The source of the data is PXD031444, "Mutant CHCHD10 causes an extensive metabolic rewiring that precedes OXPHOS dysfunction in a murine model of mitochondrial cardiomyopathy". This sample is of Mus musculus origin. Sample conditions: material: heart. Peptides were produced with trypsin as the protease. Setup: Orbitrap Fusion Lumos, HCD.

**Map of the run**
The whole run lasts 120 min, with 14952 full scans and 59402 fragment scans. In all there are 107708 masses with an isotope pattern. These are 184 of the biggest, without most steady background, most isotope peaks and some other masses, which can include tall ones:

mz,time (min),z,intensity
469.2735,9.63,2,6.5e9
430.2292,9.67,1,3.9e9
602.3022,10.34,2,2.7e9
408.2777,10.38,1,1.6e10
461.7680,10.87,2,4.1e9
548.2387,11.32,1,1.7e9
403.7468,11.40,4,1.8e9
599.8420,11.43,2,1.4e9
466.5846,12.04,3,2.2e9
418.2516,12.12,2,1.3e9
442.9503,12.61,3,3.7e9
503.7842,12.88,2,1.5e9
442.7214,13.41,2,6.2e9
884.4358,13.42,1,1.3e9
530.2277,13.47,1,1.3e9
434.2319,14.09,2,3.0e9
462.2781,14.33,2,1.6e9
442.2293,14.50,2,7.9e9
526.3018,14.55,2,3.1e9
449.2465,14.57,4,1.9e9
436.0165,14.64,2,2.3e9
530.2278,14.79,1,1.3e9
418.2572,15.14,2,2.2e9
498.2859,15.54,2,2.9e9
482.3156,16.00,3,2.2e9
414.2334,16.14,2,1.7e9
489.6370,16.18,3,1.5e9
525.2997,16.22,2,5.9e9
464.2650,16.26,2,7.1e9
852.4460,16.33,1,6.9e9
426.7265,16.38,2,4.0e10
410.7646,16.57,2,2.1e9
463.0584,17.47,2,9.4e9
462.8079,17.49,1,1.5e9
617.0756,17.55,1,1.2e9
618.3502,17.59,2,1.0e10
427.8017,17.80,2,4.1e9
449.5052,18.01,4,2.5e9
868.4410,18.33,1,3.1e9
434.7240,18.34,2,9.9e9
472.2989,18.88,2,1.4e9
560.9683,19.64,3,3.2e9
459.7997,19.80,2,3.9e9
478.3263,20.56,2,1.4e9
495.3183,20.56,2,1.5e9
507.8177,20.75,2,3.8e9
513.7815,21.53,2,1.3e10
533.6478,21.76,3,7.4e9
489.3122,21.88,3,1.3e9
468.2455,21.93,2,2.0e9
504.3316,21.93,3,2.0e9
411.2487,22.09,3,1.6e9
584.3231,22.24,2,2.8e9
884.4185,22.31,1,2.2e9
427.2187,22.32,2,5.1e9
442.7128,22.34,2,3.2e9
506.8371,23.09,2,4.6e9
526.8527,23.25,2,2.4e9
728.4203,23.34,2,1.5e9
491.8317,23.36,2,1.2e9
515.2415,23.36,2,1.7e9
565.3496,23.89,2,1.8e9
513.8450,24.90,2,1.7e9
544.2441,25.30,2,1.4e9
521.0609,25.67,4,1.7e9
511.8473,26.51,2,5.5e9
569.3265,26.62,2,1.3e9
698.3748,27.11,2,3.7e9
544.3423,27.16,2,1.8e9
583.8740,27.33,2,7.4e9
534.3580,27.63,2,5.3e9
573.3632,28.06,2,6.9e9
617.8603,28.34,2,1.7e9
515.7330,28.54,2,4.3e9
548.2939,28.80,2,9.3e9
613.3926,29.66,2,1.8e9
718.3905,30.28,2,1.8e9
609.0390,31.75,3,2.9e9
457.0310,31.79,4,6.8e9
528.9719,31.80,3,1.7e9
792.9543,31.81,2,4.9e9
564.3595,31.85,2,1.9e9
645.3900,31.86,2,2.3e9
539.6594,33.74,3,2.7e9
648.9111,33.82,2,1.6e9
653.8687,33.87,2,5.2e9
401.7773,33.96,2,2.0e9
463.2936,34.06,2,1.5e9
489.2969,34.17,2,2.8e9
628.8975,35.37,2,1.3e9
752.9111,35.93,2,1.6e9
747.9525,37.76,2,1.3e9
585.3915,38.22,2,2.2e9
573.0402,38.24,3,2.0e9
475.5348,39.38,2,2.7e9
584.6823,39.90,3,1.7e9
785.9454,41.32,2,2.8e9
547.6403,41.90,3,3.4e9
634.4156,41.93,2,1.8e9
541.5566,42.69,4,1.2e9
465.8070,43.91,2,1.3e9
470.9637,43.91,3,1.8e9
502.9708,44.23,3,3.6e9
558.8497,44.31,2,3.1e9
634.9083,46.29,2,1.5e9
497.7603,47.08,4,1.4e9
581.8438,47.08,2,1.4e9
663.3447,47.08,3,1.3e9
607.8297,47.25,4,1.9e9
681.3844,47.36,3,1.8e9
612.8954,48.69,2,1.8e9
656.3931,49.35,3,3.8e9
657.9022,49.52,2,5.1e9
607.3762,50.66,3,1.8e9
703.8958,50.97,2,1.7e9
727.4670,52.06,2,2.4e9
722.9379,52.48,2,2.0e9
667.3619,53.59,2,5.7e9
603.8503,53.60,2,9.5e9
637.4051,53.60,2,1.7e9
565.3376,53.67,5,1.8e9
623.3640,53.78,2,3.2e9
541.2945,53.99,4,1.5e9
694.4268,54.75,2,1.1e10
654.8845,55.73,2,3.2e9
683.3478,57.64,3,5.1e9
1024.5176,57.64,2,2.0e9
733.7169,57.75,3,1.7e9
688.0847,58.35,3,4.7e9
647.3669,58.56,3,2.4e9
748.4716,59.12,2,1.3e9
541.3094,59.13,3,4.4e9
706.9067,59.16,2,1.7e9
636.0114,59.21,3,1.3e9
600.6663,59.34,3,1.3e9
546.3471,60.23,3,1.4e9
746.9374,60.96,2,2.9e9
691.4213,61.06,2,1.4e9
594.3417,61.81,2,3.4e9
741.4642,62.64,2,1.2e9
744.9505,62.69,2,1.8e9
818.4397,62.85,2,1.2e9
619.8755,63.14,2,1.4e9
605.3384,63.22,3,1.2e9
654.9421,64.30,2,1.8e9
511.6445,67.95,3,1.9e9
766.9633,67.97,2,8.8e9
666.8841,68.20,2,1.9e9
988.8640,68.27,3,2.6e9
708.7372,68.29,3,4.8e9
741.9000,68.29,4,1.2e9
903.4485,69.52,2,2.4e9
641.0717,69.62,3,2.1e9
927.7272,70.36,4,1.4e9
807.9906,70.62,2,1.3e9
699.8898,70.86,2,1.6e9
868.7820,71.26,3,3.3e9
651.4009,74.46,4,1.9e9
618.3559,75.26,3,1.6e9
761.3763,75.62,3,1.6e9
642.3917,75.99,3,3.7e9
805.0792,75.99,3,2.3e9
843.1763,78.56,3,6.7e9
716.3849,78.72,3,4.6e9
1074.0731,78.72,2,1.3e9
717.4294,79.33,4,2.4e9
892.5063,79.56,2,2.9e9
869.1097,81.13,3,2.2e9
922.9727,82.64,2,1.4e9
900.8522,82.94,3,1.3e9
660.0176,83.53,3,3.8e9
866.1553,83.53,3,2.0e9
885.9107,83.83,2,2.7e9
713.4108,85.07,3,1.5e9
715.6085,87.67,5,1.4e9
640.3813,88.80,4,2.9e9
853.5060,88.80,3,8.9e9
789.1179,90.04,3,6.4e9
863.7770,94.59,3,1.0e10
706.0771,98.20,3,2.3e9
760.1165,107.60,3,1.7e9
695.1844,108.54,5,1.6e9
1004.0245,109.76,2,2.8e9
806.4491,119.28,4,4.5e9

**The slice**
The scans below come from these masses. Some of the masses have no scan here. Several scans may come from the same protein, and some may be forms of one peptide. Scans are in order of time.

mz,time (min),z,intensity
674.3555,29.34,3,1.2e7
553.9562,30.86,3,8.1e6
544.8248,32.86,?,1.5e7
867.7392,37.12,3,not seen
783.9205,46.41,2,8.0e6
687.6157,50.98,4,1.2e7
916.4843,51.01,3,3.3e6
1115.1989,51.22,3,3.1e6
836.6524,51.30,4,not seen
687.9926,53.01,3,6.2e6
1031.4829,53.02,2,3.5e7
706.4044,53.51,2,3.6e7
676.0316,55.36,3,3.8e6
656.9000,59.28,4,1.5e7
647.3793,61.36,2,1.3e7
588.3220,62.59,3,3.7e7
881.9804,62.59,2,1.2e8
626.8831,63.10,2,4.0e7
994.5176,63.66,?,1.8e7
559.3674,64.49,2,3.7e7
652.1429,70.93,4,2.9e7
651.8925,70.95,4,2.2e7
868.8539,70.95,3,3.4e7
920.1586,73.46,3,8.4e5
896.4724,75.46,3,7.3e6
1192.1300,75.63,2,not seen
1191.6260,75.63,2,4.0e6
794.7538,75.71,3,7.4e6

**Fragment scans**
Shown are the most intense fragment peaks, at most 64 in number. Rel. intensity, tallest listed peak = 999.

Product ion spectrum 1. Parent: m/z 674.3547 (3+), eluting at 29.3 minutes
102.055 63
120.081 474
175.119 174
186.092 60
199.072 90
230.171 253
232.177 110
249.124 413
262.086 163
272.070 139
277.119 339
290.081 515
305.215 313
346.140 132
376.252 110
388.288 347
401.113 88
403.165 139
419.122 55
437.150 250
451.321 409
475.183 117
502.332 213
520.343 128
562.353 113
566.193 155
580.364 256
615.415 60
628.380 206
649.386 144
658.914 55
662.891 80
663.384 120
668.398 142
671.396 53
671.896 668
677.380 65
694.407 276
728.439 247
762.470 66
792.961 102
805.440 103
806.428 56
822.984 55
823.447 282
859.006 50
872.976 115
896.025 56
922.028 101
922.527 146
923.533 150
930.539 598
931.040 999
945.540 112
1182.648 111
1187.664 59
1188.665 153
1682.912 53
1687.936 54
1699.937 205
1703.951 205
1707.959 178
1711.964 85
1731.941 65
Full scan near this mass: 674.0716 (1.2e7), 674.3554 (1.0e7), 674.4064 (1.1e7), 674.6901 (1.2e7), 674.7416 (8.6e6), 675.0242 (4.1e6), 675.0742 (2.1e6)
Peak identities: 451.321: y1 +K(tmtpro) | 580.364: y2 +E | 694.407: y3 +N | 823.447: y4 +E | 628.380: y5++ +K(tmtpro) | 671.896: y6++ +S | 728.439: y7++ +I | 792.961: y8++ +E | 872.976: y9++ +C(cam) | 277.119: b2 +FE | 437.150: b3 +C(cam) | 566.193: b4 +E | 562.353: y2-H2O | 677.380: y3-NH3 | 805.440: y4-H2O | 806.428: y4-NH3 | 662.891: y6-H2O++ | 663.384: y6-NH3++ | 249.124: a2 | 401.113: int EC(cam)E-H2O | 403.165: int C(cam)EI | 419.122: int EC(cam)E | 649.386: int SK(tmtpro)E | 762.470: int EISK(tmtpro) | 102.055: immonium E | 120.081: immonium F | 305.215: tag ion
Putative IDs: {"FEC(cam)EISK(tmtpro)ENEK(tmtpro)": "high"}
Protein: Titin (Ttn, A2ASS6)

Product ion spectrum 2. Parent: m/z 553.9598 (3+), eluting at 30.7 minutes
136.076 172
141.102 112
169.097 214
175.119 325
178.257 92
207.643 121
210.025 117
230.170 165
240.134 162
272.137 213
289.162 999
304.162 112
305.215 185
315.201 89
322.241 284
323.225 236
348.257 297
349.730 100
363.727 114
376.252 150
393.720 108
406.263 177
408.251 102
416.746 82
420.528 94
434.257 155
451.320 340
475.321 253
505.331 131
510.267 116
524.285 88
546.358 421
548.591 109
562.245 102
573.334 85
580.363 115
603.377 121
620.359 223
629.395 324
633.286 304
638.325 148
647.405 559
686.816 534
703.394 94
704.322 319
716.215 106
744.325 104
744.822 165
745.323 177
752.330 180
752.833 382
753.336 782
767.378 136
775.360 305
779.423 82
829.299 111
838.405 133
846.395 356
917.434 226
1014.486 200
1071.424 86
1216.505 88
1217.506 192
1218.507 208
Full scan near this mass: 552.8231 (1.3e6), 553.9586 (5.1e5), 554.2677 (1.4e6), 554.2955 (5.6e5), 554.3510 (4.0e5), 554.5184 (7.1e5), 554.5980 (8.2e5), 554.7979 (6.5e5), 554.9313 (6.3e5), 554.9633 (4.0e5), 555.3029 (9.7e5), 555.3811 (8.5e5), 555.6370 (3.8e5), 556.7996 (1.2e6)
Peak identities: 175.119: y1 +R | 510.267: y4 +TSF | 638.325: y5 +Q | 838.405: y7 +AE | 406.263: b1 +(tmtpro)-T | 505.331: b2 +V | 620.359: b3 +D | 703.394: b4-H2O | 305.215: tag ion
Putative IDs: {"(tmtpro)-TVDTTAEQTSFR": "fairly high"}
Protein: Titin (Ttn, A2ASS6)

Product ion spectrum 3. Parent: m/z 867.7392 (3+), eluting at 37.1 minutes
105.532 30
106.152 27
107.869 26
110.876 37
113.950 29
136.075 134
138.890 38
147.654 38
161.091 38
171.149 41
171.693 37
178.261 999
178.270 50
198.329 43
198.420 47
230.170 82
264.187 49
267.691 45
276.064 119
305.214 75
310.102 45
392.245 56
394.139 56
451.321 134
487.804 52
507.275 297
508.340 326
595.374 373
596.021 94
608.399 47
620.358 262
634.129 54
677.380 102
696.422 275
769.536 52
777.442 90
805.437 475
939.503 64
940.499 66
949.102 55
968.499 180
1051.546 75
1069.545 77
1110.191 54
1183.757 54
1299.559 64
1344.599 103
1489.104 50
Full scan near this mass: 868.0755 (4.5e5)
Peak identities: 451.321: y1 +K(tmtpro) | 508.340: y2 +G | 595.374: y3 +S | 696.422: y4 +T | 939.503: y6 +DQ | 392.245: b1 +(tmtpro)-S | 507.275: b2 +D | 620.358: b3 +I | 677.380: b4 +G | 805.437: b5 +Q | 968.499: b6 +Y | 1069.545: b7 +T | 1344.599: b9 +C(cam)D | 1051.546: b7-H2O | 777.442: a5 | 940.499: a6 | 276.064: int C(cam)D | 136.075: immonium Y | 305.214: tag ion
Putative IDs: {"(tmtpro)-SDIGQYTC(cam)DC(cam)GTDQTSGK(tmtpro)": "high"}
Protein: Titin (Ttn, A2ASS6)

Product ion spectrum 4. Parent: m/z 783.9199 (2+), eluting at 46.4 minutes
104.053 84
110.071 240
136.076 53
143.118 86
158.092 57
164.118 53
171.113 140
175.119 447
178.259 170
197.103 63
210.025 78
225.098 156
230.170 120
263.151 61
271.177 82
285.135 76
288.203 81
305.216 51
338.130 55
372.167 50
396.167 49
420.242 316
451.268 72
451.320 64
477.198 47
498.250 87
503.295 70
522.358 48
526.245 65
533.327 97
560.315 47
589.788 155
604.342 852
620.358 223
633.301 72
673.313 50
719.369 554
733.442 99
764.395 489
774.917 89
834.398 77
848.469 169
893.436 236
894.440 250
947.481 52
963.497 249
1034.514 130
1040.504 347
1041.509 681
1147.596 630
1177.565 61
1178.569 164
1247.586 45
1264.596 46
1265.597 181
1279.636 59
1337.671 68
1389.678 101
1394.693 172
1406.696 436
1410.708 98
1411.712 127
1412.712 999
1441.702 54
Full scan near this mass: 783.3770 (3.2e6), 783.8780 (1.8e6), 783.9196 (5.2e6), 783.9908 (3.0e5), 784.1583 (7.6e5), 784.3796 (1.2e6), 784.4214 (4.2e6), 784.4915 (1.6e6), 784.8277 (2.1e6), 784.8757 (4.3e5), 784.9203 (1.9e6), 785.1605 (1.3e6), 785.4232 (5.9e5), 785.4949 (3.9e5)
Peak identities: 175.119: y1 +R | 288.203: y2 +I | 503.295: y4 +SQ | 604.342: y5 +T | 719.369: y6 +D | 834.398: y7 +D | 947.481: y8 +I | 1034.514: y9 +S | 1147.596: y10 +L | 420.242: b1 +(tmtpro)-D | 533.327: b2 +L | 620.358: b3 +S | 733.442: b4 +I | 848.469: b5 +D | 963.497: b6 +D | 1279.636: b9 +TSQ | 158.092: y1-NH3 | 271.177: y2-NH3 | 774.917: precursor-H2O++ | 305.216: tag ion
Putative IDs: {"(tmtpro)-DLSIDDTSQIR": "high"}
Protein: Titin (Ttn, A2ASS6)

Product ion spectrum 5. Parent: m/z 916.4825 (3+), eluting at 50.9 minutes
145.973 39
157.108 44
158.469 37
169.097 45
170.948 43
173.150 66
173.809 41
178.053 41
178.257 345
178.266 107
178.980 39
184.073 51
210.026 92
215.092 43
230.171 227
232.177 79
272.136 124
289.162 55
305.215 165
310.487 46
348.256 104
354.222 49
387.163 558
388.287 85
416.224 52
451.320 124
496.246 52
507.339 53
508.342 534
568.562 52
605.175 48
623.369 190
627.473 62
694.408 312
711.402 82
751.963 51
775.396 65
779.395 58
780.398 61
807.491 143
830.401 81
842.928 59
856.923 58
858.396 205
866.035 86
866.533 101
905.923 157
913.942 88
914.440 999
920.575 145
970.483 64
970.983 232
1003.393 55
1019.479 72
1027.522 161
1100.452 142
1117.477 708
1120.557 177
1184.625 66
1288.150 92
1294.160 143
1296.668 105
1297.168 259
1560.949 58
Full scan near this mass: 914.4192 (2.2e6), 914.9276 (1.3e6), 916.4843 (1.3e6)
Peak identities: 451.320: y1 +K(tmtpro) | 508.342: y2 +G | 623.369: y3 +D | 694.408: y4 +A | 807.491: y5 +I | 920.575: y6 +I | 272.136: b2 +RD | 387.163: b3 +D | 858.396: b7 | 1117.477: b10 +SGD | 775.396: b11++ +K(tmtpro) | 856.923: b12++ +Y | 914.440: b13++ +D | 970.983: b14++ +I | 1027.522: b15++ +I | 1120.557: b17++ +AD | 1100.452: b10-NH3 | 905.923: b13-NH3++ | 830.401: a7 | 711.402: int DK(tmtpro)Y | 305.215: tag ion
Putative IDs: {"RDDQTLESGDK(tmtpro)YDIIADGK(tmtpro)": "high"}
Protein: Titin (Ttn, A2ASS6)

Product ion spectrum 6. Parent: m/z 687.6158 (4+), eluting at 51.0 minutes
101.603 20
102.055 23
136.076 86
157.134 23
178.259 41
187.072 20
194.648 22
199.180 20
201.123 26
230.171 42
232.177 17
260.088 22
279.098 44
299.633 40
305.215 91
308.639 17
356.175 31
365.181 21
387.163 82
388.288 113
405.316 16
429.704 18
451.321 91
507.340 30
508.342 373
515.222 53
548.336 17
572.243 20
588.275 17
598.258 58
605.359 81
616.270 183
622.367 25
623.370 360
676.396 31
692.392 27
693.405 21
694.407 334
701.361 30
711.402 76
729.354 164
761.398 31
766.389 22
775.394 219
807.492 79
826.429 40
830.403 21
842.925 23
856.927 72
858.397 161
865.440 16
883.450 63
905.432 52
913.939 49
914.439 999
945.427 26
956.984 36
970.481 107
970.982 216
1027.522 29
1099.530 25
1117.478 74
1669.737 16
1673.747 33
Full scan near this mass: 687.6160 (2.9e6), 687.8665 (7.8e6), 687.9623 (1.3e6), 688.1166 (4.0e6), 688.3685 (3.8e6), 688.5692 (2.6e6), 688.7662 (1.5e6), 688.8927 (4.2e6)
Same neutral mass as scan 5, in a different charge state and at about the same time. Shared peaks include that scan's b13++, b14++, b15++, y1, y2, y3, y4 and y5.
Peak identities: 451.321: y1 +K(tmtpro) | 508.342: y2 +G | 623.370: y3 +D | 694.407: y4 +A | 807.492: y5 +I | 711.402: y14+++ | 387.163: b3 +RDD | 515.222: b4 +Q | 616.270: b5 +T | 308.639: b5++ | 729.354: b6 +L | 365.181: b6++ | 858.397: b7 +E | 429.704: b7++ | 945.427: b8 +S | 1117.478: b10 +GD | 775.394: b11++ +K(tmtpro) | 856.927: b12++ +Y | 914.439: b13++ +D | 970.982: b14++ +I | 1027.522: b15++ +I | 605.359: y3-H2O | 676.396: y4-H2O | 598.258: b5-H2O | 299.633: b5-H2O++ | 356.175: b6-H2O++ | 905.432: b13-H2O++ | 588.275: a5 | 701.361: a6 | 830.403: a7 | 187.072: int AD | 260.088: int SGD | 279.098: int YD | 548.336: int DK(tmtpro) | 692.392: int SGDK(tmtpro) | 826.429: int DK(tmtpro)YD | 102.055: immonium E | 136.076: immonium Y | 305.215: tag ion
Putative IDs: {"RDDQTLESGDK(tmtpro)YDIIADGK(tmtpro)": "high"}
Protein: Titin (Ttn, A2ASS6)

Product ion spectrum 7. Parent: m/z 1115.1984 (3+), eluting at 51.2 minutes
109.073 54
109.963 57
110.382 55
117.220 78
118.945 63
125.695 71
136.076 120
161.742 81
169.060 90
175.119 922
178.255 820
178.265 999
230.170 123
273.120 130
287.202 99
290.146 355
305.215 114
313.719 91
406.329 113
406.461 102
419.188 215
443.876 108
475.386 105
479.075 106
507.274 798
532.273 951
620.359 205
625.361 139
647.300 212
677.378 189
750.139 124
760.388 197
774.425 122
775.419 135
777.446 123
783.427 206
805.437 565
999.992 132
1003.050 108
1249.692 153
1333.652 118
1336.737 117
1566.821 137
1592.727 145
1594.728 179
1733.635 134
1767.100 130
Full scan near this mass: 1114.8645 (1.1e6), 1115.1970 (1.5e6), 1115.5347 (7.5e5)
Peak identities: 175.119: y1 +R | 290.146: y2 +D | 419.188: y3 +E | 532.273: y4 +I | 647.300: y5 +D | 760.388: y6 +L | 625.361: y8++ +GK(tmtpro) | 1336.737: y9 +S | 783.427: y11++ +QT | 999.992: y15++ | 507.274: b2 +(tmtpro)-SD | 620.359: b3 +I | 677.378: b4 +G | 805.437: b5 +Q | 273.120: y2-NH3 | 774.425: y11-H2O++ | 777.446: a5 | 136.076: immonium Y | 305.215: tag ion
Putative IDs: {"(tmtpro)-SDIGQYTC(cam)DC(cam)GTDQTSGK(tmtpro)LDIEDR picked at isotope +1": "high"}
Protein: Titin (Ttn, A2ASS6)

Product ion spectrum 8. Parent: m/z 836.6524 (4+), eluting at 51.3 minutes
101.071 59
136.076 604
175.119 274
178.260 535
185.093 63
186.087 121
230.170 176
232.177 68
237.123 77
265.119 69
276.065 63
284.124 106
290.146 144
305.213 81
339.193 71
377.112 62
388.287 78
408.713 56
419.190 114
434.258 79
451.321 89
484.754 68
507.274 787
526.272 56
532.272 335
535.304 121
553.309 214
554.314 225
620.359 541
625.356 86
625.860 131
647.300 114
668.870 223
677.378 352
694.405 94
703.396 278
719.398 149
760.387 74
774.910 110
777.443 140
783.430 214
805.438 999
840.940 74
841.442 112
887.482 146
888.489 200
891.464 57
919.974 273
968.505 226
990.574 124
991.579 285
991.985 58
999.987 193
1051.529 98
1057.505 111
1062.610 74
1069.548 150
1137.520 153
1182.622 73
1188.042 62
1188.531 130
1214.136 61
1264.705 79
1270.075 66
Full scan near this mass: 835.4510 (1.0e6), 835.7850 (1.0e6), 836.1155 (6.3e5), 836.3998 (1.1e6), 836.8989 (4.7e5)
Peak identities: 175.119: y1 +R | 290.146: y2 +D | 419.190: y3 +E | 532.272: y4 +I | 647.300: y5 +D | 760.387: y6 +L | 625.356: y8++ +GK(tmtpro) | 668.870: y9++ +S | 719.398: y10++ +T | 783.430: y11++ +Q | 840.940: y12++ +D | 891.464: y13++ +T | 919.974: y14++ +G | 999.987: y15++ +C(cam) | 1057.505: y16++ +D | 1137.520: y17++ +C(cam) | 1188.042: y18++ +T | 507.274: b2 +(tmtpro)-SD | 620.359: b3 +I | 677.378: b4 +G | 805.438: b5 +Q | 968.505: b6 +Y | 1069.548: b7 +T | 774.910: y11-NH3++ | 1051.529: b7-H2O | 777.443: a5 | 186.087: int GQ | 237.123: int YT-CO | 265.119: int YT | 276.065: int C(cam)D | 377.112: int TC(cam)D | 101.071: immonium Q | 136.076: immonium Y | 305.213: tag ion | 625.860: y8++ isotope | 841.442: y12++ isotope
Putative IDs: {"(tmtpro)-SDIGQYTC(cam)DC(cam)GTDQTSGK(tmtpro)LDIEDR picked at isotope +1": "high"}
Protein: Titin (Ttn, A2ASS6)

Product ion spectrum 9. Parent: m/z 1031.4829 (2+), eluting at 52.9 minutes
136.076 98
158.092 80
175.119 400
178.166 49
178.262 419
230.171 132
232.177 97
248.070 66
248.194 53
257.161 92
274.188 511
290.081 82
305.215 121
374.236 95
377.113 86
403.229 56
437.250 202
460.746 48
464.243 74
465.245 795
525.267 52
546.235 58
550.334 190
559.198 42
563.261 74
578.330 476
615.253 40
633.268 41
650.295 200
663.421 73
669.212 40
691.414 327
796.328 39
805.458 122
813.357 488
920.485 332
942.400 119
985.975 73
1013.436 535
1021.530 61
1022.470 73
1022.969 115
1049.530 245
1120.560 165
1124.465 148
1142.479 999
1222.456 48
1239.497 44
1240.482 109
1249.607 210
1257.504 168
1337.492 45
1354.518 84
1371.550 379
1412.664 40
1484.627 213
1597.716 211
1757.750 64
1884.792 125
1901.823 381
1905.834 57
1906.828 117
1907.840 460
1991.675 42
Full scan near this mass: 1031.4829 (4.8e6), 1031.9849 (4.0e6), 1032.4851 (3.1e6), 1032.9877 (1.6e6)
Peak identities: 175.119: y1 +R | 274.188: y2 +V | 403.229: y3 +E | 563.261: y4 +C(cam) | 650.295: y5 +S | 813.357: y6 +Y | 942.400: y7 +E | 1013.436: y8 +A | 1142.479: y9 +E | 1257.504: y10 +D | 1371.550: y11 +N | 1484.627: y12 +L | 1597.716: y13 +L | 465.245: b1 +(tmtpro)-C(cam) | 578.330: b2 +L | 691.414: b3 +L | 805.458: b4 +N | 920.485: b5 +D | 1049.530: b6 +E | 1120.560: b7 +A | 1249.607: b8 +E | 1412.664: b9 +Y | 158.092: y1-NH3 | 257.161: y2-NH3 | 546.235: y4-NH3 | 633.268: y5-NH3 | 796.328: y6-NH3 | 1124.465: y9-H2O | 1239.497: y10-H2O | 1240.482: y10-NH3 | 1354.518: y11-NH3 | 437.250: a1 | 550.334: a2 | 663.421: a3 | 1021.530: a6 | 1022.470: precursor-H2O++ | 1022.969: precursor-NH3++ | 248.070: int SC(cam) | 290.081: int C(cam)E | 377.113: int SC(cam)E | 136.076: immonium Y | 305.215: tag ion
Putative IDs: {"(tmtpro)-C(cam)LLNDEAEYSC(cam)EVR": "high"}
Protein: Titin (Ttn, A2ASS6)

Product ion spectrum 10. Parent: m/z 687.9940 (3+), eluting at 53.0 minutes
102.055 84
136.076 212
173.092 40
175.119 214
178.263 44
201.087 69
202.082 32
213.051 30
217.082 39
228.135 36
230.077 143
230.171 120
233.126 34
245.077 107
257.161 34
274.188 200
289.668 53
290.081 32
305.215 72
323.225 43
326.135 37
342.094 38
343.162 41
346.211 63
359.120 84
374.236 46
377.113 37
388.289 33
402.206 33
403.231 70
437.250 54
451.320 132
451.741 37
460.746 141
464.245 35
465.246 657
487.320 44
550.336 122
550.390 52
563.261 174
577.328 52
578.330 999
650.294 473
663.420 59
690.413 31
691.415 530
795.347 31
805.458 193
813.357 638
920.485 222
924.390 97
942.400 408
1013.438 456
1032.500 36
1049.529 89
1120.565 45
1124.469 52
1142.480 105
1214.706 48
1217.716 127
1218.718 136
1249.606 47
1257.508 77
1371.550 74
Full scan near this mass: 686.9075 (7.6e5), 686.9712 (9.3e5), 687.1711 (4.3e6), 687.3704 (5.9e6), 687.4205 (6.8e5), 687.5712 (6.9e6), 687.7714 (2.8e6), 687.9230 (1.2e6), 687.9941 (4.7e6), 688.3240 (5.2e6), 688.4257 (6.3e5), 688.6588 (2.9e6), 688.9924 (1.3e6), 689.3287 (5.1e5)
Same neutral mass as scan 9, in a different charge state and at about the same time. Shared peaks include scan 9's y4, y5, y6, y7, y8, y9, y10 and y11.
Peak identities: 175.119: y1 +R | 274.188: y2 +V | 403.231: y3 +E | 563.261: y4 +C(cam) | 650.294: y5 +S | 813.357: y6 +Y | 942.400: y7 +E | 1013.438: y8 +A | 1142.480: y9 +E | 1257.508: y10 +D | 1371.550: y11 +N | 465.246: b1 +(tmtpro)-C(cam) | 578.330: b2 +L | 691.415: b3 +L | 805.458: b4 +N | 920.485: b5 +D | 1049.529: b6 +E | 1120.565: b7 +A | 1249.606: b8 +E | 257.161: y2-NH3 | 795.347: y6-H2O | 924.390: y7-H2O | 1124.469: y9-H2O | 1032.500: b6-NH3 | 437.250: a1 | 550.336: a2 | 663.420: a3 | 173.092: int EA-CO | 201.087: int EA | 202.082: int ND-CO | 217.082: int DE-CO | 228.135: int LN | 230.077: int ND | 245.077: int DE | 290.081: int C(cam)E | 343.162: int LND | 359.120: int NDE | 377.113: int SC(cam)E | 102.055: immonium E | 136.076: immonium Y | 305.215: tag ion
Putative IDs: {"(tmtpro)-C(cam)LLNDEAEYSC(cam)EVR": "high"}
Protein: Titin (Ttn, A2ASS6)

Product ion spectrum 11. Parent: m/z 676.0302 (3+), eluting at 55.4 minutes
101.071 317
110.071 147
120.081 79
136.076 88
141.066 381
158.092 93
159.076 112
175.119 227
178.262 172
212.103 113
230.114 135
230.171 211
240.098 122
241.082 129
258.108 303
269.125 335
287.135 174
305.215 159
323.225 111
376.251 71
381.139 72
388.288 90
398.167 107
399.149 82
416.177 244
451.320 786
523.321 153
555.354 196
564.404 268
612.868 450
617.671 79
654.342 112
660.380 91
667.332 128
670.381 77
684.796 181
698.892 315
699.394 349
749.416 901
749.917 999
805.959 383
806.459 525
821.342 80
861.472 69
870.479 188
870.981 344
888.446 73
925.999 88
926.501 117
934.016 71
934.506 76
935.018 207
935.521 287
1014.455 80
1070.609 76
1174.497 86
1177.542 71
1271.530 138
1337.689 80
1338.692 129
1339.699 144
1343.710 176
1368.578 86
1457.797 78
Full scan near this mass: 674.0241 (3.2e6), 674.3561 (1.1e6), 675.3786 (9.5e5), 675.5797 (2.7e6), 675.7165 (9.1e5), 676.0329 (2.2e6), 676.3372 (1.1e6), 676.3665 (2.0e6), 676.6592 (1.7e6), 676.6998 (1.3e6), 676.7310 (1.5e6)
Peak identities: 451.320: y1 +K(tmtpro) | 564.404: y2 +I | 555.354: y6++ | 612.868: y7++ +D | 670.381: y8++ +D | 698.892: y9++ +G | 749.416: y10++ +T | 805.959: y11++ +I | 870.479: y12++ +E | 934.506: y13++ +Q | 159.076: b2 +GT | 287.135: b3 +Q | 416.177: b4 +E | 861.472: y12-H2O++ | 925.999: y13-NH3++ | 141.066: b2-H2O | 269.125: b3-H2O | 398.167: b4-H2O | 399.149: b4-NH3 | 212.103: int TQ-H2O | 230.114: int TQ | 240.098: int QE-H2O | 258.108: int QE | 101.071: immonium Q | 120.081: immonium F | 305.215: tag ion | 699.394: y9++ isotope | 749.917: y10++ isotope | 806.459: y11++ isotope | 870.981: y12++ isotope | 926.501: y13-NH3++ isotope
Putative IDs: {"GTQEITGDDRFELIK(tmtpro)": "high"}
Protein: Titin (Ttn, A2ASS6)

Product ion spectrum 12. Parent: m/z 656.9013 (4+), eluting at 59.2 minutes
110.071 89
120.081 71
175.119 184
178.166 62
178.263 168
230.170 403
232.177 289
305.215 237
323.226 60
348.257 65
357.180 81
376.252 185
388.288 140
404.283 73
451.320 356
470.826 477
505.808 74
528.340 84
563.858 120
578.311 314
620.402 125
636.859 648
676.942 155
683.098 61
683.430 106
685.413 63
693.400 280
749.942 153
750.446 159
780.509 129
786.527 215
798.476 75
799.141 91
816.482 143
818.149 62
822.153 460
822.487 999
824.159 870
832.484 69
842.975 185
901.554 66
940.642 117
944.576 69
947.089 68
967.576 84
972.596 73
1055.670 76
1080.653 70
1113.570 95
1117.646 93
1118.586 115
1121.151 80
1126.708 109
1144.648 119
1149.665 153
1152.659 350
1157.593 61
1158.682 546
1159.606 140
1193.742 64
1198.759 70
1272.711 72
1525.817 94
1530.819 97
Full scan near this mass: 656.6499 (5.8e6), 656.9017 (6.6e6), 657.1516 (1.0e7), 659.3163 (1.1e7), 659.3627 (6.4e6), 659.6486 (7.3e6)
Peak identities: 451.320: y1 +K(tmtpro) | 940.642: y3 +GK(tmtpro) | 470.826: y3++ | 1055.670: y4 +D | 528.340: y4++ | 1126.708: y5 +A | 563.858: y5++ | 620.402: y6++ +I | 676.942: y7++ +I | 683.098: y10+++ +K(tmtpro)FD | 750.446: y12+++ +SD | 376.252: b1 +(tmtpro)-A | 578.311: b3 +SD | 505.808: b4++ +K(tmtpro) | 1272.711: b6 +FD | 636.859: b6++ | 693.400: b7++ +I | 749.942: b8++ +I | 842.975: b10++ +AD | 348.257: a1 | 357.180: int IADG | 120.081: immonium F | 305.215: tag ion | 683.430: y10+++ isotope
Putative IDs: {"(tmtpro)-ASDK(tmtpro)FDIIADGK(tmtpro)K(tmtpro)": "high"}
Protein: Titin (Ttn, A2ASS6)

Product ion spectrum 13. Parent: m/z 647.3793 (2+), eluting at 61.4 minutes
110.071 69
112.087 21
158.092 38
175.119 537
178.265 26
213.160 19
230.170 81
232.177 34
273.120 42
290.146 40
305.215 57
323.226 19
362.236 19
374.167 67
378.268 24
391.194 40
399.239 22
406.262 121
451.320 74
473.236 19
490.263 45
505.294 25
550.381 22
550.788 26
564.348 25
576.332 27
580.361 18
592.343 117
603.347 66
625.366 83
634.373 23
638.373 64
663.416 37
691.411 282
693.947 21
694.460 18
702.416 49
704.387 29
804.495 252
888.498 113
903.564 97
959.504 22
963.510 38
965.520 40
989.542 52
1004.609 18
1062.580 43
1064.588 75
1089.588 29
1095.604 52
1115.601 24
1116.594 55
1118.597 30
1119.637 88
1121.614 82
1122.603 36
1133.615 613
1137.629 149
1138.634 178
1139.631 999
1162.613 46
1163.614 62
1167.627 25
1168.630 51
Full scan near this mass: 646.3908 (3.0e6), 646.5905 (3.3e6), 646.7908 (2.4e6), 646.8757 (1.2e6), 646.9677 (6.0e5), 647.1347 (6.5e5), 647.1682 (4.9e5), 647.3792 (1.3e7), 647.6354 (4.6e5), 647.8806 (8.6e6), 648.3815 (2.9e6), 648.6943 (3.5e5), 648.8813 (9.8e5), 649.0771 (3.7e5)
Peak identities: 175.119: y1 +R | 290.146: y2 +D | 391.194: y3 +T | 490.263: y4 +V | 603.347: y5 +L | 702.416: y6 +V | 888.498: y7 +W | 406.262: b1 +(tmtpro)-T | 592.343: b2 +W | 691.411: b3 +V | 804.495: b4 +L | 903.564: b5 +V | 1004.609: b6 +T | 1119.637: b7 +D | 158.092: y1-NH3 | 273.120: y2-NH3 | 374.167: y3-NH3 | 473.236: y4-NH3 | 378.268: a1 | 564.348: a2 | 663.416: a3 | 638.373: precursor-H2O++ | 399.239: int WVL | 112.087: immonium R-NH3 | 305.215: tag ion
Putative IDs: {"(tmtpro)-TWVLVTDR": "high"}
Protein: Titin (Ttn, A2ASS6)

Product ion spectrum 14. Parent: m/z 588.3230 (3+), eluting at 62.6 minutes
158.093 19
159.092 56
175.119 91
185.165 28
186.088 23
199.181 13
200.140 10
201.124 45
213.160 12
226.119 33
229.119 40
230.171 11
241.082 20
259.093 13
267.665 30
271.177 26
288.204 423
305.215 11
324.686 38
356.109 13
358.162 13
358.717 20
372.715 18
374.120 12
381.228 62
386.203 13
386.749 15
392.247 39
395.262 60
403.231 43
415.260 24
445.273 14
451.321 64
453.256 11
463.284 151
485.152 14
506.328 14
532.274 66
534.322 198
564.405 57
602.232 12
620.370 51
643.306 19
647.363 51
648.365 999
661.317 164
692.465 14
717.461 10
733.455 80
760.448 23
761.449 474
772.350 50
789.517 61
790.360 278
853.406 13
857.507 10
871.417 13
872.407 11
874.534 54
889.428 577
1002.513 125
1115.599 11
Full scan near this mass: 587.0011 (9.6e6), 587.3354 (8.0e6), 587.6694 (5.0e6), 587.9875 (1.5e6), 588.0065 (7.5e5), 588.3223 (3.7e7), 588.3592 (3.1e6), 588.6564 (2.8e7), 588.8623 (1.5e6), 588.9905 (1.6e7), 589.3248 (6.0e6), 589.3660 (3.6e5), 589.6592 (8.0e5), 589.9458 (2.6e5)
Peak identities: 175.119: y1 +R | 288.204: y2 +L | 403.231: y3 +D | 532.274: y4 +E | 661.317: y5 +E | 790.360: y6 +E | 889.428: y7 +V | 1002.513: y8 +I | 1115.599: y9 +L | 392.247: b1 +(tmtpro)-S | 463.284: b2 +A | 534.322: b3 +A | 648.365: b4 +N | 761.449: b5 +L | 874.534: b6 +I | 158.093: y1-NH3 | 271.177: y2-NH3 | 386.203: y3-NH3 | 643.306: y5-H2O | 772.350: y6-H2O | 871.417: y7-H2O | 872.407: y7-NH3 | 445.273: b2-H2O | 857.507: b6-NH3 | 506.328: a3 | 620.370: a4 | 733.455: a5 | 185.165: int IV-CO | 186.088: int AN | 201.124: int VE-CO | 213.160: int IV | 229.119: int VE | 241.082: int EE-H2O | 259.093: int EE | 356.109: int EED-H2O | 358.162: int VEE | 374.120: int EED | 305.215: tag ion
Putative IDs: {"(tmtpro)-SAANLIVEEEDLR": "high"}
Protein: Titin (Ttn, A2ASS6)

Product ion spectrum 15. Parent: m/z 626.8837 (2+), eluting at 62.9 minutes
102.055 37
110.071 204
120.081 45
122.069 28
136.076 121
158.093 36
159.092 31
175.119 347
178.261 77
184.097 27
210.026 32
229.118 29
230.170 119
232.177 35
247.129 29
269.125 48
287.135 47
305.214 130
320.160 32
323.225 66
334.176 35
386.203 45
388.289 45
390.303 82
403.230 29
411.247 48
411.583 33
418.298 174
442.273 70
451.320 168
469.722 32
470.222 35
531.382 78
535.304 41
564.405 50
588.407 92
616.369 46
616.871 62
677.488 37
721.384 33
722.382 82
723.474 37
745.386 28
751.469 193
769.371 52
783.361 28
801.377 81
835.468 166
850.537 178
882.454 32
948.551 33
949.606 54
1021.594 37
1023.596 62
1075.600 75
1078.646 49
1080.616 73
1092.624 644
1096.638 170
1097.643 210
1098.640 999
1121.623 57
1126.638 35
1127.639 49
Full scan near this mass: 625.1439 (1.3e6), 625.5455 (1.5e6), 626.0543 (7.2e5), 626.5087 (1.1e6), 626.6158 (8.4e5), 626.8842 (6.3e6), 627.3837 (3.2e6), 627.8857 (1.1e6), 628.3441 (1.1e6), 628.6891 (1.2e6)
Peak identities: 175.119: y1 +R | 403.230: y3 +VE | 722.382: y6 +GYV | 835.468: y7 +I | 418.298: b1 +(tmtpro)-I | 531.382: b2 +I | 588.407: b3 +G | 751.469: b4 +Y | 850.537: b5 +V | 949.606: b6 +V | 1078.646: b7 +E | 158.093: y1-NH3 | 287.135: y2-NH3 | 386.203: y3-NH3 | 390.303: a1 | 723.474: a4 | 320.160: int GYV | 334.176: int IGY | 102.055: immonium E | 136.076: immonium Y | 305.214: tag ion
Putative IDs: {"(tmtpro)-IIGYVVER": "high"}
Protein: Titin (Ttn, A2ASS6)

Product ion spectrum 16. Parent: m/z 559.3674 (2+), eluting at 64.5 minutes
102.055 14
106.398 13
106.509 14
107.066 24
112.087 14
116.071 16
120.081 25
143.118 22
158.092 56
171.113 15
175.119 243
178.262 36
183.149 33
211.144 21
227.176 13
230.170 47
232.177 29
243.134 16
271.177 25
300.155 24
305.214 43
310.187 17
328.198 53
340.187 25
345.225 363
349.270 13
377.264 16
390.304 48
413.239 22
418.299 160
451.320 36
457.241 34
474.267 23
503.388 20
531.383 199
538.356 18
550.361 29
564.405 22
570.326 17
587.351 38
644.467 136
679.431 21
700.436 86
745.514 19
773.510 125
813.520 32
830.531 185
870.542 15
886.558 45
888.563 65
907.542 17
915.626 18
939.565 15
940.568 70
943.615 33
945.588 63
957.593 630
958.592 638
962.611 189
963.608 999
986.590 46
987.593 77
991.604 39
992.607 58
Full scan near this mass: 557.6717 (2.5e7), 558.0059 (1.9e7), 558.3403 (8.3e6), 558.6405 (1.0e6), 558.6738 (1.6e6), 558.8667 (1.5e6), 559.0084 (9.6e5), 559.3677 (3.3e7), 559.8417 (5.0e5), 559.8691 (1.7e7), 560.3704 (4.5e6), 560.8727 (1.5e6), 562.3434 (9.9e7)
Peak identities: 175.119: y1 +R | 345.225: y3 +GI | 474.267: y4 +E | 587.351: y5 +I | 700.436: y6 +I | 418.299: b1 +(tmtpro)-L | 531.383: b2 +I | 644.467: b3 +I | 773.510: b4 +E | 830.531: b5 +G | 943.615: b6 +I | 158.092: y1-NH3 | 271.177: y2-NH3 | 328.198: y3-NH3 | 457.241: y4-NH3 | 570.326: y5-NH3 | 390.304: a1 | 503.388: a2 | 745.514: a4 | 915.626: a6 | 550.361: precursor-H2O++ | 300.155: int IEG | 413.239: int IIEG | 102.055: immonium E | 112.087: immonium R-NH3 | 305.214: tag ion
Putative IDs: {"(tmtpro)-LIIEGIR": "high"}
Protein: Titin (Ttn, A2ASS6) (or a close relative)

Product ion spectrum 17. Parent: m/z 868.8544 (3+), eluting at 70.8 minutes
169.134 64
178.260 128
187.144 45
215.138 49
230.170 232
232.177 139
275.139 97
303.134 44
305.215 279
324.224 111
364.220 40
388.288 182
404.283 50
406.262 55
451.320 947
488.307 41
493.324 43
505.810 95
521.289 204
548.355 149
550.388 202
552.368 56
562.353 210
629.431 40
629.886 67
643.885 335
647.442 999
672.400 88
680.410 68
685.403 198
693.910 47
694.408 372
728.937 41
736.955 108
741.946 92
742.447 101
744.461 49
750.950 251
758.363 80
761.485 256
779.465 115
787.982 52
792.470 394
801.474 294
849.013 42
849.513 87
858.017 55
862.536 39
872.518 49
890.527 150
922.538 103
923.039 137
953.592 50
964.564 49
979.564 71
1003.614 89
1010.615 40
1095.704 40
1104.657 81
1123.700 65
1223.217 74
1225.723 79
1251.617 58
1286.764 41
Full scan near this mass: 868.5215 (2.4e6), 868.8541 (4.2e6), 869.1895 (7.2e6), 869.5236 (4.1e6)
Peak identities: 451.320: y1 +K(tmtpro) | 550.388: y2 +V | 647.442: y3 +P | 324.224: y3++ | 761.485: y4 +N | 890.527: y5 +E | 1003.614: y6 +L | 1104.657: y7 +T | 406.262: b1 +(tmtpro)-T | 521.289: b2 +D | 953.592: b3 +K(tmtpro) | 1010.615: b4 +G | 505.810: b4++ | 1123.700: b5 +I | 562.353: b5++ | 1286.764: b6 +Y | 643.885: b6++ | 694.408: b7++ +T | 750.950: b8++ +L | 801.474: b9++ +T | 858.017: b10++ +L | 922.538: b11++ +E | 979.564: b12++ +N | 629.431: y3-H2O | 744.461: y4-NH3 | 872.518: y5-H2O | 685.403: b7-H2O++ | 741.946: b8-H2O++ | 792.470: b9-H2O++ | 849.013: b10-H2O++ | 1095.704: a5 | 187.144: int TL-CO | 215.138: int TL | 305.215: tag ion | 742.447: b8-H2O++ isotope | 923.039: b11++ isotope
Putative IDs: {"(tmtpro)-TDK(tmtpro)GIYTLTLENPVK(tmtpro)": "high"}
Protein: Titin (Ttn, A2ASS6)

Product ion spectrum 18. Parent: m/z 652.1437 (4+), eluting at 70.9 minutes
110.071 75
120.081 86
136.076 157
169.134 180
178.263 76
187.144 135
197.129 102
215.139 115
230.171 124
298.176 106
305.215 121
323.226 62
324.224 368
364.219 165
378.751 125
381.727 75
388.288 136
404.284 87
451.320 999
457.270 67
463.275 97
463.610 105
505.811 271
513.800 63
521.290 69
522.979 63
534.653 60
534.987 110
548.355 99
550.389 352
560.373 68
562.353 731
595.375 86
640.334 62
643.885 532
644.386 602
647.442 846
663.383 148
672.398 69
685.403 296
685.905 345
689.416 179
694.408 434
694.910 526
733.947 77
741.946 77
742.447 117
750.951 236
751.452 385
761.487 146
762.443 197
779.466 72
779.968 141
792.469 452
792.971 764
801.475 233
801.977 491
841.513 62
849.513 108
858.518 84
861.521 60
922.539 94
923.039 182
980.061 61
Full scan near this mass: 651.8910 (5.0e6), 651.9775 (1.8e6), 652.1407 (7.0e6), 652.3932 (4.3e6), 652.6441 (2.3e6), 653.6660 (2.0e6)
Peak identities: 451.320: y1 +K(tmtpro) | 550.389: y2 +V | 647.442: y3 +P | 324.224: y3++ | 761.487: y4 +N | 521.290: b2 +(tmtpro)-TD | 505.811: b4++ +K(tmtpro)G | 562.353: b5++ +I | 643.885: b6++ +Y | 694.408: b7++ +T | 750.951: b8++ +L | 801.475: b9++ +T | 922.539: b11++ +LE | 685.403: b7-H2O++ | 741.946: b8-H2O++ | 792.469: b9-H2O++ | 169.134: int PV-CO | 187.144: int TL-CO | 197.129: int PV | 215.139: int TL | 136.076: immonium Y | 305.215: tag ion | 644.386: b6++ isotope | 685.905: b7-H2O++ isotope | 694.910: b7++ isotope | 742.447: b8-H2O++ isotope | 751.452: b8++ isotope | 792.971: b9-H2O++ isotope | 801.977: b9++ isotope | 923.039: b11++ isotope
Putative IDs: {"(tmtpro)-TDK(tmtpro)GIYTLTLENPVK(tmtpro) picked at isotope +1": "high"}
Protein: Titin (Ttn, A2ASS6)

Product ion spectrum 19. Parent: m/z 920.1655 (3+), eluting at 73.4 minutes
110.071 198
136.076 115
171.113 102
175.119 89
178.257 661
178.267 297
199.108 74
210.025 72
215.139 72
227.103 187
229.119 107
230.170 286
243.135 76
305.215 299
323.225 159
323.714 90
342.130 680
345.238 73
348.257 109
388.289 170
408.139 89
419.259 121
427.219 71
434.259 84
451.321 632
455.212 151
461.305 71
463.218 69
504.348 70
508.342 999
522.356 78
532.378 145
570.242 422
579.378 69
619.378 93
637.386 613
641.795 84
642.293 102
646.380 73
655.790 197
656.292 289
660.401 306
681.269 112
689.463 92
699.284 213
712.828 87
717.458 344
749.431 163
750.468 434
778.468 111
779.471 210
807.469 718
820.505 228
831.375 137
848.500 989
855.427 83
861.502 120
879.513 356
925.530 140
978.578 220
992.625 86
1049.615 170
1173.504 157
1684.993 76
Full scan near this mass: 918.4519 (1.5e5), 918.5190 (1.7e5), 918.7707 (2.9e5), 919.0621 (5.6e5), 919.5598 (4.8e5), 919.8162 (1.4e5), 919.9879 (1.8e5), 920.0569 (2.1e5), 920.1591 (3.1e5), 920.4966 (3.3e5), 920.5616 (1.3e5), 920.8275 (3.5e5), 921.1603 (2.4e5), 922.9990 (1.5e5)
Peak identities: 451.321: y1 +K(tmtpro) | 508.342: y2 +G | 637.386: y3 +E | 750.468: y4 +I | 879.513: y5 +E | 978.578: y6 +V | 1049.615: y7 +A | 532.378: b2 +VK(tmtpro) | 323.714: b3++ +N | 717.458: b4 +A | 848.500: b5 +M | 855.427: b12++ | 619.378: y3-H2O | 861.502: y5-H2O | 689.463: a4 | 820.505: a5 | 342.130: int PED | 408.139: int DEY | 455.212: int PEDI | 463.218: int EYAV | 570.242: int PEDID | 699.284: int PEDIDE | 749.431: int K(tmtpro)NAM | 136.076: immonium Y | 305.215: tag ion
Putative IDs: {"VK(tmtpro)NAMPEDIDEYAVEIEGK(tmtpro)": "fairly high"}
Protein: Titin (Ttn, A2ASS6)

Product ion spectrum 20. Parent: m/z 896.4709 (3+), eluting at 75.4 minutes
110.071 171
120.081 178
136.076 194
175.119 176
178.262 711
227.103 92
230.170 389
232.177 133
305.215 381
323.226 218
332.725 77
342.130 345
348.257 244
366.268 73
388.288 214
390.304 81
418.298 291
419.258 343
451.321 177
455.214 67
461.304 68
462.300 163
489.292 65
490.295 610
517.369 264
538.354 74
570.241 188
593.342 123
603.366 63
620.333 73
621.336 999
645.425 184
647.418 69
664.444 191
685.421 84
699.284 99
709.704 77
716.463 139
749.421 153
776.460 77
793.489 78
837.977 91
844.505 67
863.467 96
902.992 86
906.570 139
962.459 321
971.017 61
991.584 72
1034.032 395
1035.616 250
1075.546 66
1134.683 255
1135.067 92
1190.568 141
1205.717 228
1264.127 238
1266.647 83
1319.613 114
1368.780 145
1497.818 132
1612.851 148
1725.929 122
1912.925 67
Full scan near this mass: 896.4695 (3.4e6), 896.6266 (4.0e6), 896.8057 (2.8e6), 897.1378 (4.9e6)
Peak identities: 175.119: y1 +R | 664.444: y3 +GK(tmtpro) | 332.725: y3++ | 793.489: y4 +E | 906.570: y5 +I | 1035.616: y6 +E | 1134.683: y7 +V | 1205.717: y8 +A | 603.366: y8++ | 1368.780: y9 +Y | 1497.818: y10 +E | 749.421: y10++ | 1612.851: y11 +D | 1725.929: y12 +I | 863.467: y12++ | 1034.032: y15++ +PED | 1135.067: y17++ +AM | 419.258: b1 +(tmtpro)-N | 490.295: b2 +A | 621.336: b3 +M | 962.459: b6 +PED | 1075.546: b7 +I | 1190.568: b8 +D | 1319.613: b9 +E | 647.418: y3-NH3 | 776.460: y4-NH3 | 462.300: a2 | 593.342: a3 | 227.103: int PE | 342.130: int PED | 455.214: int PEDI | 570.241: int PEDID | 699.284: int PEDIDE | 136.076: immonium Y | 305.215: tag ion
Putative IDs: {"(tmtpro)-NAMPEDIDEYAVEIEGK(tmtpro)R": "high"}
Protein: Titin (Ttn, A2ASS6)

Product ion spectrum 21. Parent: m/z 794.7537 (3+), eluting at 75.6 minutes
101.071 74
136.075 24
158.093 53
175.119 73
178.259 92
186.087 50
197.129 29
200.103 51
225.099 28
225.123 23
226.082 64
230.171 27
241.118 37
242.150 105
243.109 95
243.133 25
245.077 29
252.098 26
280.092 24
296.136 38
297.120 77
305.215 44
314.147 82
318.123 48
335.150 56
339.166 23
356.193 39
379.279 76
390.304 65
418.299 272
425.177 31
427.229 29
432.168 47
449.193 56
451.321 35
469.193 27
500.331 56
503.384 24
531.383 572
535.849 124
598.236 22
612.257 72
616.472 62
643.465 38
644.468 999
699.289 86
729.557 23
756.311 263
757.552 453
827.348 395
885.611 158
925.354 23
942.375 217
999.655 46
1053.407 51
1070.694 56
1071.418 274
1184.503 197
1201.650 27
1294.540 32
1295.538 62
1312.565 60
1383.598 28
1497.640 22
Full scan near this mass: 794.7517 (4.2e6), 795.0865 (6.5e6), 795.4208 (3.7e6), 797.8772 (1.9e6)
Peak identities: 175.119: y1 +R | 335.150: y2 +C(cam) | 449.193: y3 +N | 225.099: y3++ | 612.257: y4 +Y | 699.289: y5 +S | 756.311: y6 +G | 827.348: y7 +A | 942.375: y8 +D | 1071.418: y9 +E | 1184.503: y10 +L | 1312.565: y11 +Q | 1383.598: y12 +A | 1497.640: y13 +N | 418.299: b1 +(tmtpro)-I | 531.383: b2 +L | 644.468: b3 +I | 757.552: b4 +I | 885.611: b5 +Q | 999.655: b6 +N | 1070.694: b7 +A | 158.093: y1-NH3 | 318.123: y2-NH3 | 432.168: y3-NH3 | 925.354: y8-NH3 | 1053.407: y9-H2O | 1294.540: y11-H2O | 1295.538: y11-NH3 | 390.304: a1 | 503.384: a2 | 616.472: a3 | 729.557: a4 | 186.087: int NA | 200.103: int AQ | 225.123: int LE-H2O | 242.150: int IQ | 243.109: int QN | 243.133: int LE | 245.077: int ED | 314.147: int QNA | 356.193: int IQN | 427.229: int IQNA | 101.071: immonium Q | 136.075: immonium Y | 305.215: tag ion
Putative IDs: {"(tmtpro)-ILIIQNAQLEDAGSYNC(cam)R": "high"}
Protein: Titin (Ttn, A2ASS6)

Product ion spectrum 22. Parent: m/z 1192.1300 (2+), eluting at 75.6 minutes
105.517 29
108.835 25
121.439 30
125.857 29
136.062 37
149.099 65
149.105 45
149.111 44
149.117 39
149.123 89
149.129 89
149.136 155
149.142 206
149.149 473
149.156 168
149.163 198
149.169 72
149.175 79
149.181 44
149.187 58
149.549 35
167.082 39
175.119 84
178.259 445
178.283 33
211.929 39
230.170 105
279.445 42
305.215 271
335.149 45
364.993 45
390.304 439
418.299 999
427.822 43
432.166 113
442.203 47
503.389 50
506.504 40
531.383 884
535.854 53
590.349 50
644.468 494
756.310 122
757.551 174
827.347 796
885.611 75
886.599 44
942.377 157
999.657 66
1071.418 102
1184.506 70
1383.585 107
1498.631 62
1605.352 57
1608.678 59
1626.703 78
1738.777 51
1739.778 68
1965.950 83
Peak identities: 175.119: y1 +R | 335.149: y2 +C(cam) | 756.310: y6 | 827.347: y7 +A | 942.377: y8 +D | 1071.418: y9 +E | 1184.506: y10 +L | 1738.777: y15 | 418.299: b1 +(tmtpro)-I | 531.383: b2 +L | 644.468: b3 +I | 757.551: b4 +I | 885.611: b5 +Q | 999.657: b6 +N | 432.166: y3-NH3 | 1608.678: y14-NH3 | 390.304: a1 | 503.389: a2 | 442.203: int QNAQ | 305.215: tag ion | 1739.778: y15 isotope
Putative IDs: {"(tmtpro)-ILIIQNAQLEDAGSYNC(cam)R picked at isotope +1": "fairly high"}
Protein: Titin (Ttn, A2ASS6)

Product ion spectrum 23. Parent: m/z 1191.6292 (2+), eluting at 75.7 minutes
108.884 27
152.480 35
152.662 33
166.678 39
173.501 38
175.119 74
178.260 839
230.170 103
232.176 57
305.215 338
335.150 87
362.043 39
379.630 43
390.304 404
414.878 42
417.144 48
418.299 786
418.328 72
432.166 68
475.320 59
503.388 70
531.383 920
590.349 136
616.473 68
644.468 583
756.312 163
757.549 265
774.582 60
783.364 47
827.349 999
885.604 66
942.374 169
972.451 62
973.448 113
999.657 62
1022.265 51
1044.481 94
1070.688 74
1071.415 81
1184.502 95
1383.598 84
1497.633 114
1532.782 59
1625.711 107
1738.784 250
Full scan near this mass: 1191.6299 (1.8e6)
Same neutral mass as scan 21, in a different charge state and at about the same time. Shared peaks include scan 21's y2, y6, y7, y8, y9, y10, y12 and y13.
Peak identities: 175.119: y1 +R | 335.150: y2 +C(cam) | 756.312: y6 | 827.349: y7 +A | 942.374: y8 +D | 1071.415: y9 +E | 1184.502: y10 +L | 1383.598: y12 +AQ | 1497.633: y13 +N | 1625.711: y14 +Q | 1738.784: y15 +I | 418.299: b1 +(tmtpro)-I | 531.383: b2 +L | 644.468: b3 +I | 757.549: b4 +I | 885.604: b5 +Q | 999.657: b6 +N | 1070.688: b7 +A | 432.166: y3-NH3 | 390.304: a1 | 503.388: a2 | 616.473: a3 | 305.215: tag ion
Putative IDs: {"(tmtpro)-ILIIQNAQLEDAGSYNC(cam)R": "high"}
Protein: Titin (Ttn, A2ASS6)

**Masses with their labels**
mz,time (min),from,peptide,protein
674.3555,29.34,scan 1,FEC(cam)EISK(tmtpro)ENEK(tmtpro),Ttn
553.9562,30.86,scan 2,(tmtpro)-TVDTTAEQTSFR,Ttn
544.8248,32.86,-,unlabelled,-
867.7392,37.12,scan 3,(tmtpro)-SDIGQYTC(cam)DC(cam)GTDQTSGK(tmtpro),Ttn
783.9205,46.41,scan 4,(tmtpro)-DLSIDDTSQIR,Ttn
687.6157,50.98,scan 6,RDDQTLESGDK(tmtpro)YDIIADGK(tmtpro),Ttn
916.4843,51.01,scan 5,RDDQTLESGDK(tmtpro)YDIIADGK(tmtpro),Ttn
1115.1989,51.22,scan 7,(tmtpro)-SDIGQYTC(cam)DC(cam)GTDQTSGK(tmtpro)LDIEDR picked at isotope +1,Ttn
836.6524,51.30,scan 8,(tmtpro)-SDIGQYTC(cam)DC(cam)GTDQTSGK(tmtpro)LDIEDR picked at isotope +1,Ttn
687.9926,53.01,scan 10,(tmtpro)-C(cam)LLNDEAEYSC(cam)EVR,Ttn
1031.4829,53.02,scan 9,(tmtpro)-C(cam)LLNDEAEYSC(cam)EVR,Ttn
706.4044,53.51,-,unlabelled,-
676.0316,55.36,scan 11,GTQEITGDDRFELIK(tmtpro),Ttn
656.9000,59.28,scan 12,(tmtpro)-ASDK(tmtpro)FDIIADGK(tmtpro)K(tmtpro),Ttn
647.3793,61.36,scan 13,(tmtpro)-TWVLVTDR,Ttn
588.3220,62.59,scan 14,(tmtpro)-SAANLIVEEEDLR,Ttn
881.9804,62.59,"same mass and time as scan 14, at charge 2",(tmtpro)-SAANLIVEEEDLR,Ttn
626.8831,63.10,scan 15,(tmtpro)-IIGYVVER,Ttn
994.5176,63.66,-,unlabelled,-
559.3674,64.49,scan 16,(tmtpro)-LIIEGIR,Ttn (or a close relative)
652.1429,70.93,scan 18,(tmtpro)-TDK(tmtpro)GIYTLTLENPVK(tmtpro) picked at isotope +1,Ttn
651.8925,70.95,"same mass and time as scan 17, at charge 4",(tmtpro)-TDK(tmtpro)GIYTLTLENPVK(tmtpro),Ttn
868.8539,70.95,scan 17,(tmtpro)-TDK(tmtpro)GIYTLTLENPVK(tmtpro),Ttn
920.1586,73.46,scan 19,VK(tmtpro)NAMPEDIDEYAVEIEGK(tmtpro),Ttn
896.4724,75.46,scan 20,(tmtpro)-NAMPEDIDEYAVEIEGK(tmtpro)R,Ttn
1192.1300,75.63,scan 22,(tmtpro)-ILIIQNAQLEDAGSYNC(cam)R picked at isotope +1,Ttn
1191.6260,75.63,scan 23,(tmtpro)-ILIIQNAQLEDAGSYNC(cam)R,Ttn
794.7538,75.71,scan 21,(tmtpro)-ILIIQNAQLEDAGSYNC(cam)R,Ttn

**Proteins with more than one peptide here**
- Scans 1, 2, 3, 4, 5, 6, 7, 8, 9, 10, 11, 12, 13, 14, 15, 16, 17, 18, 19, 20, 21, 22 and 23: 17 peptides of Titin (Ttn, A2ASS6). These scans cover residues 13155-13174, 13315-13327, 13664-13678, 13711-13717, 13778-13788, 13871-13894, 14182-14192, 14224-14237, 14307-14324, 14375-14393, 14512-14524, 14833-14844, 14910-14917, 14924-14931 and 15249-15263 of its 35213 residues. 1 of the peptides could also come from a close relative.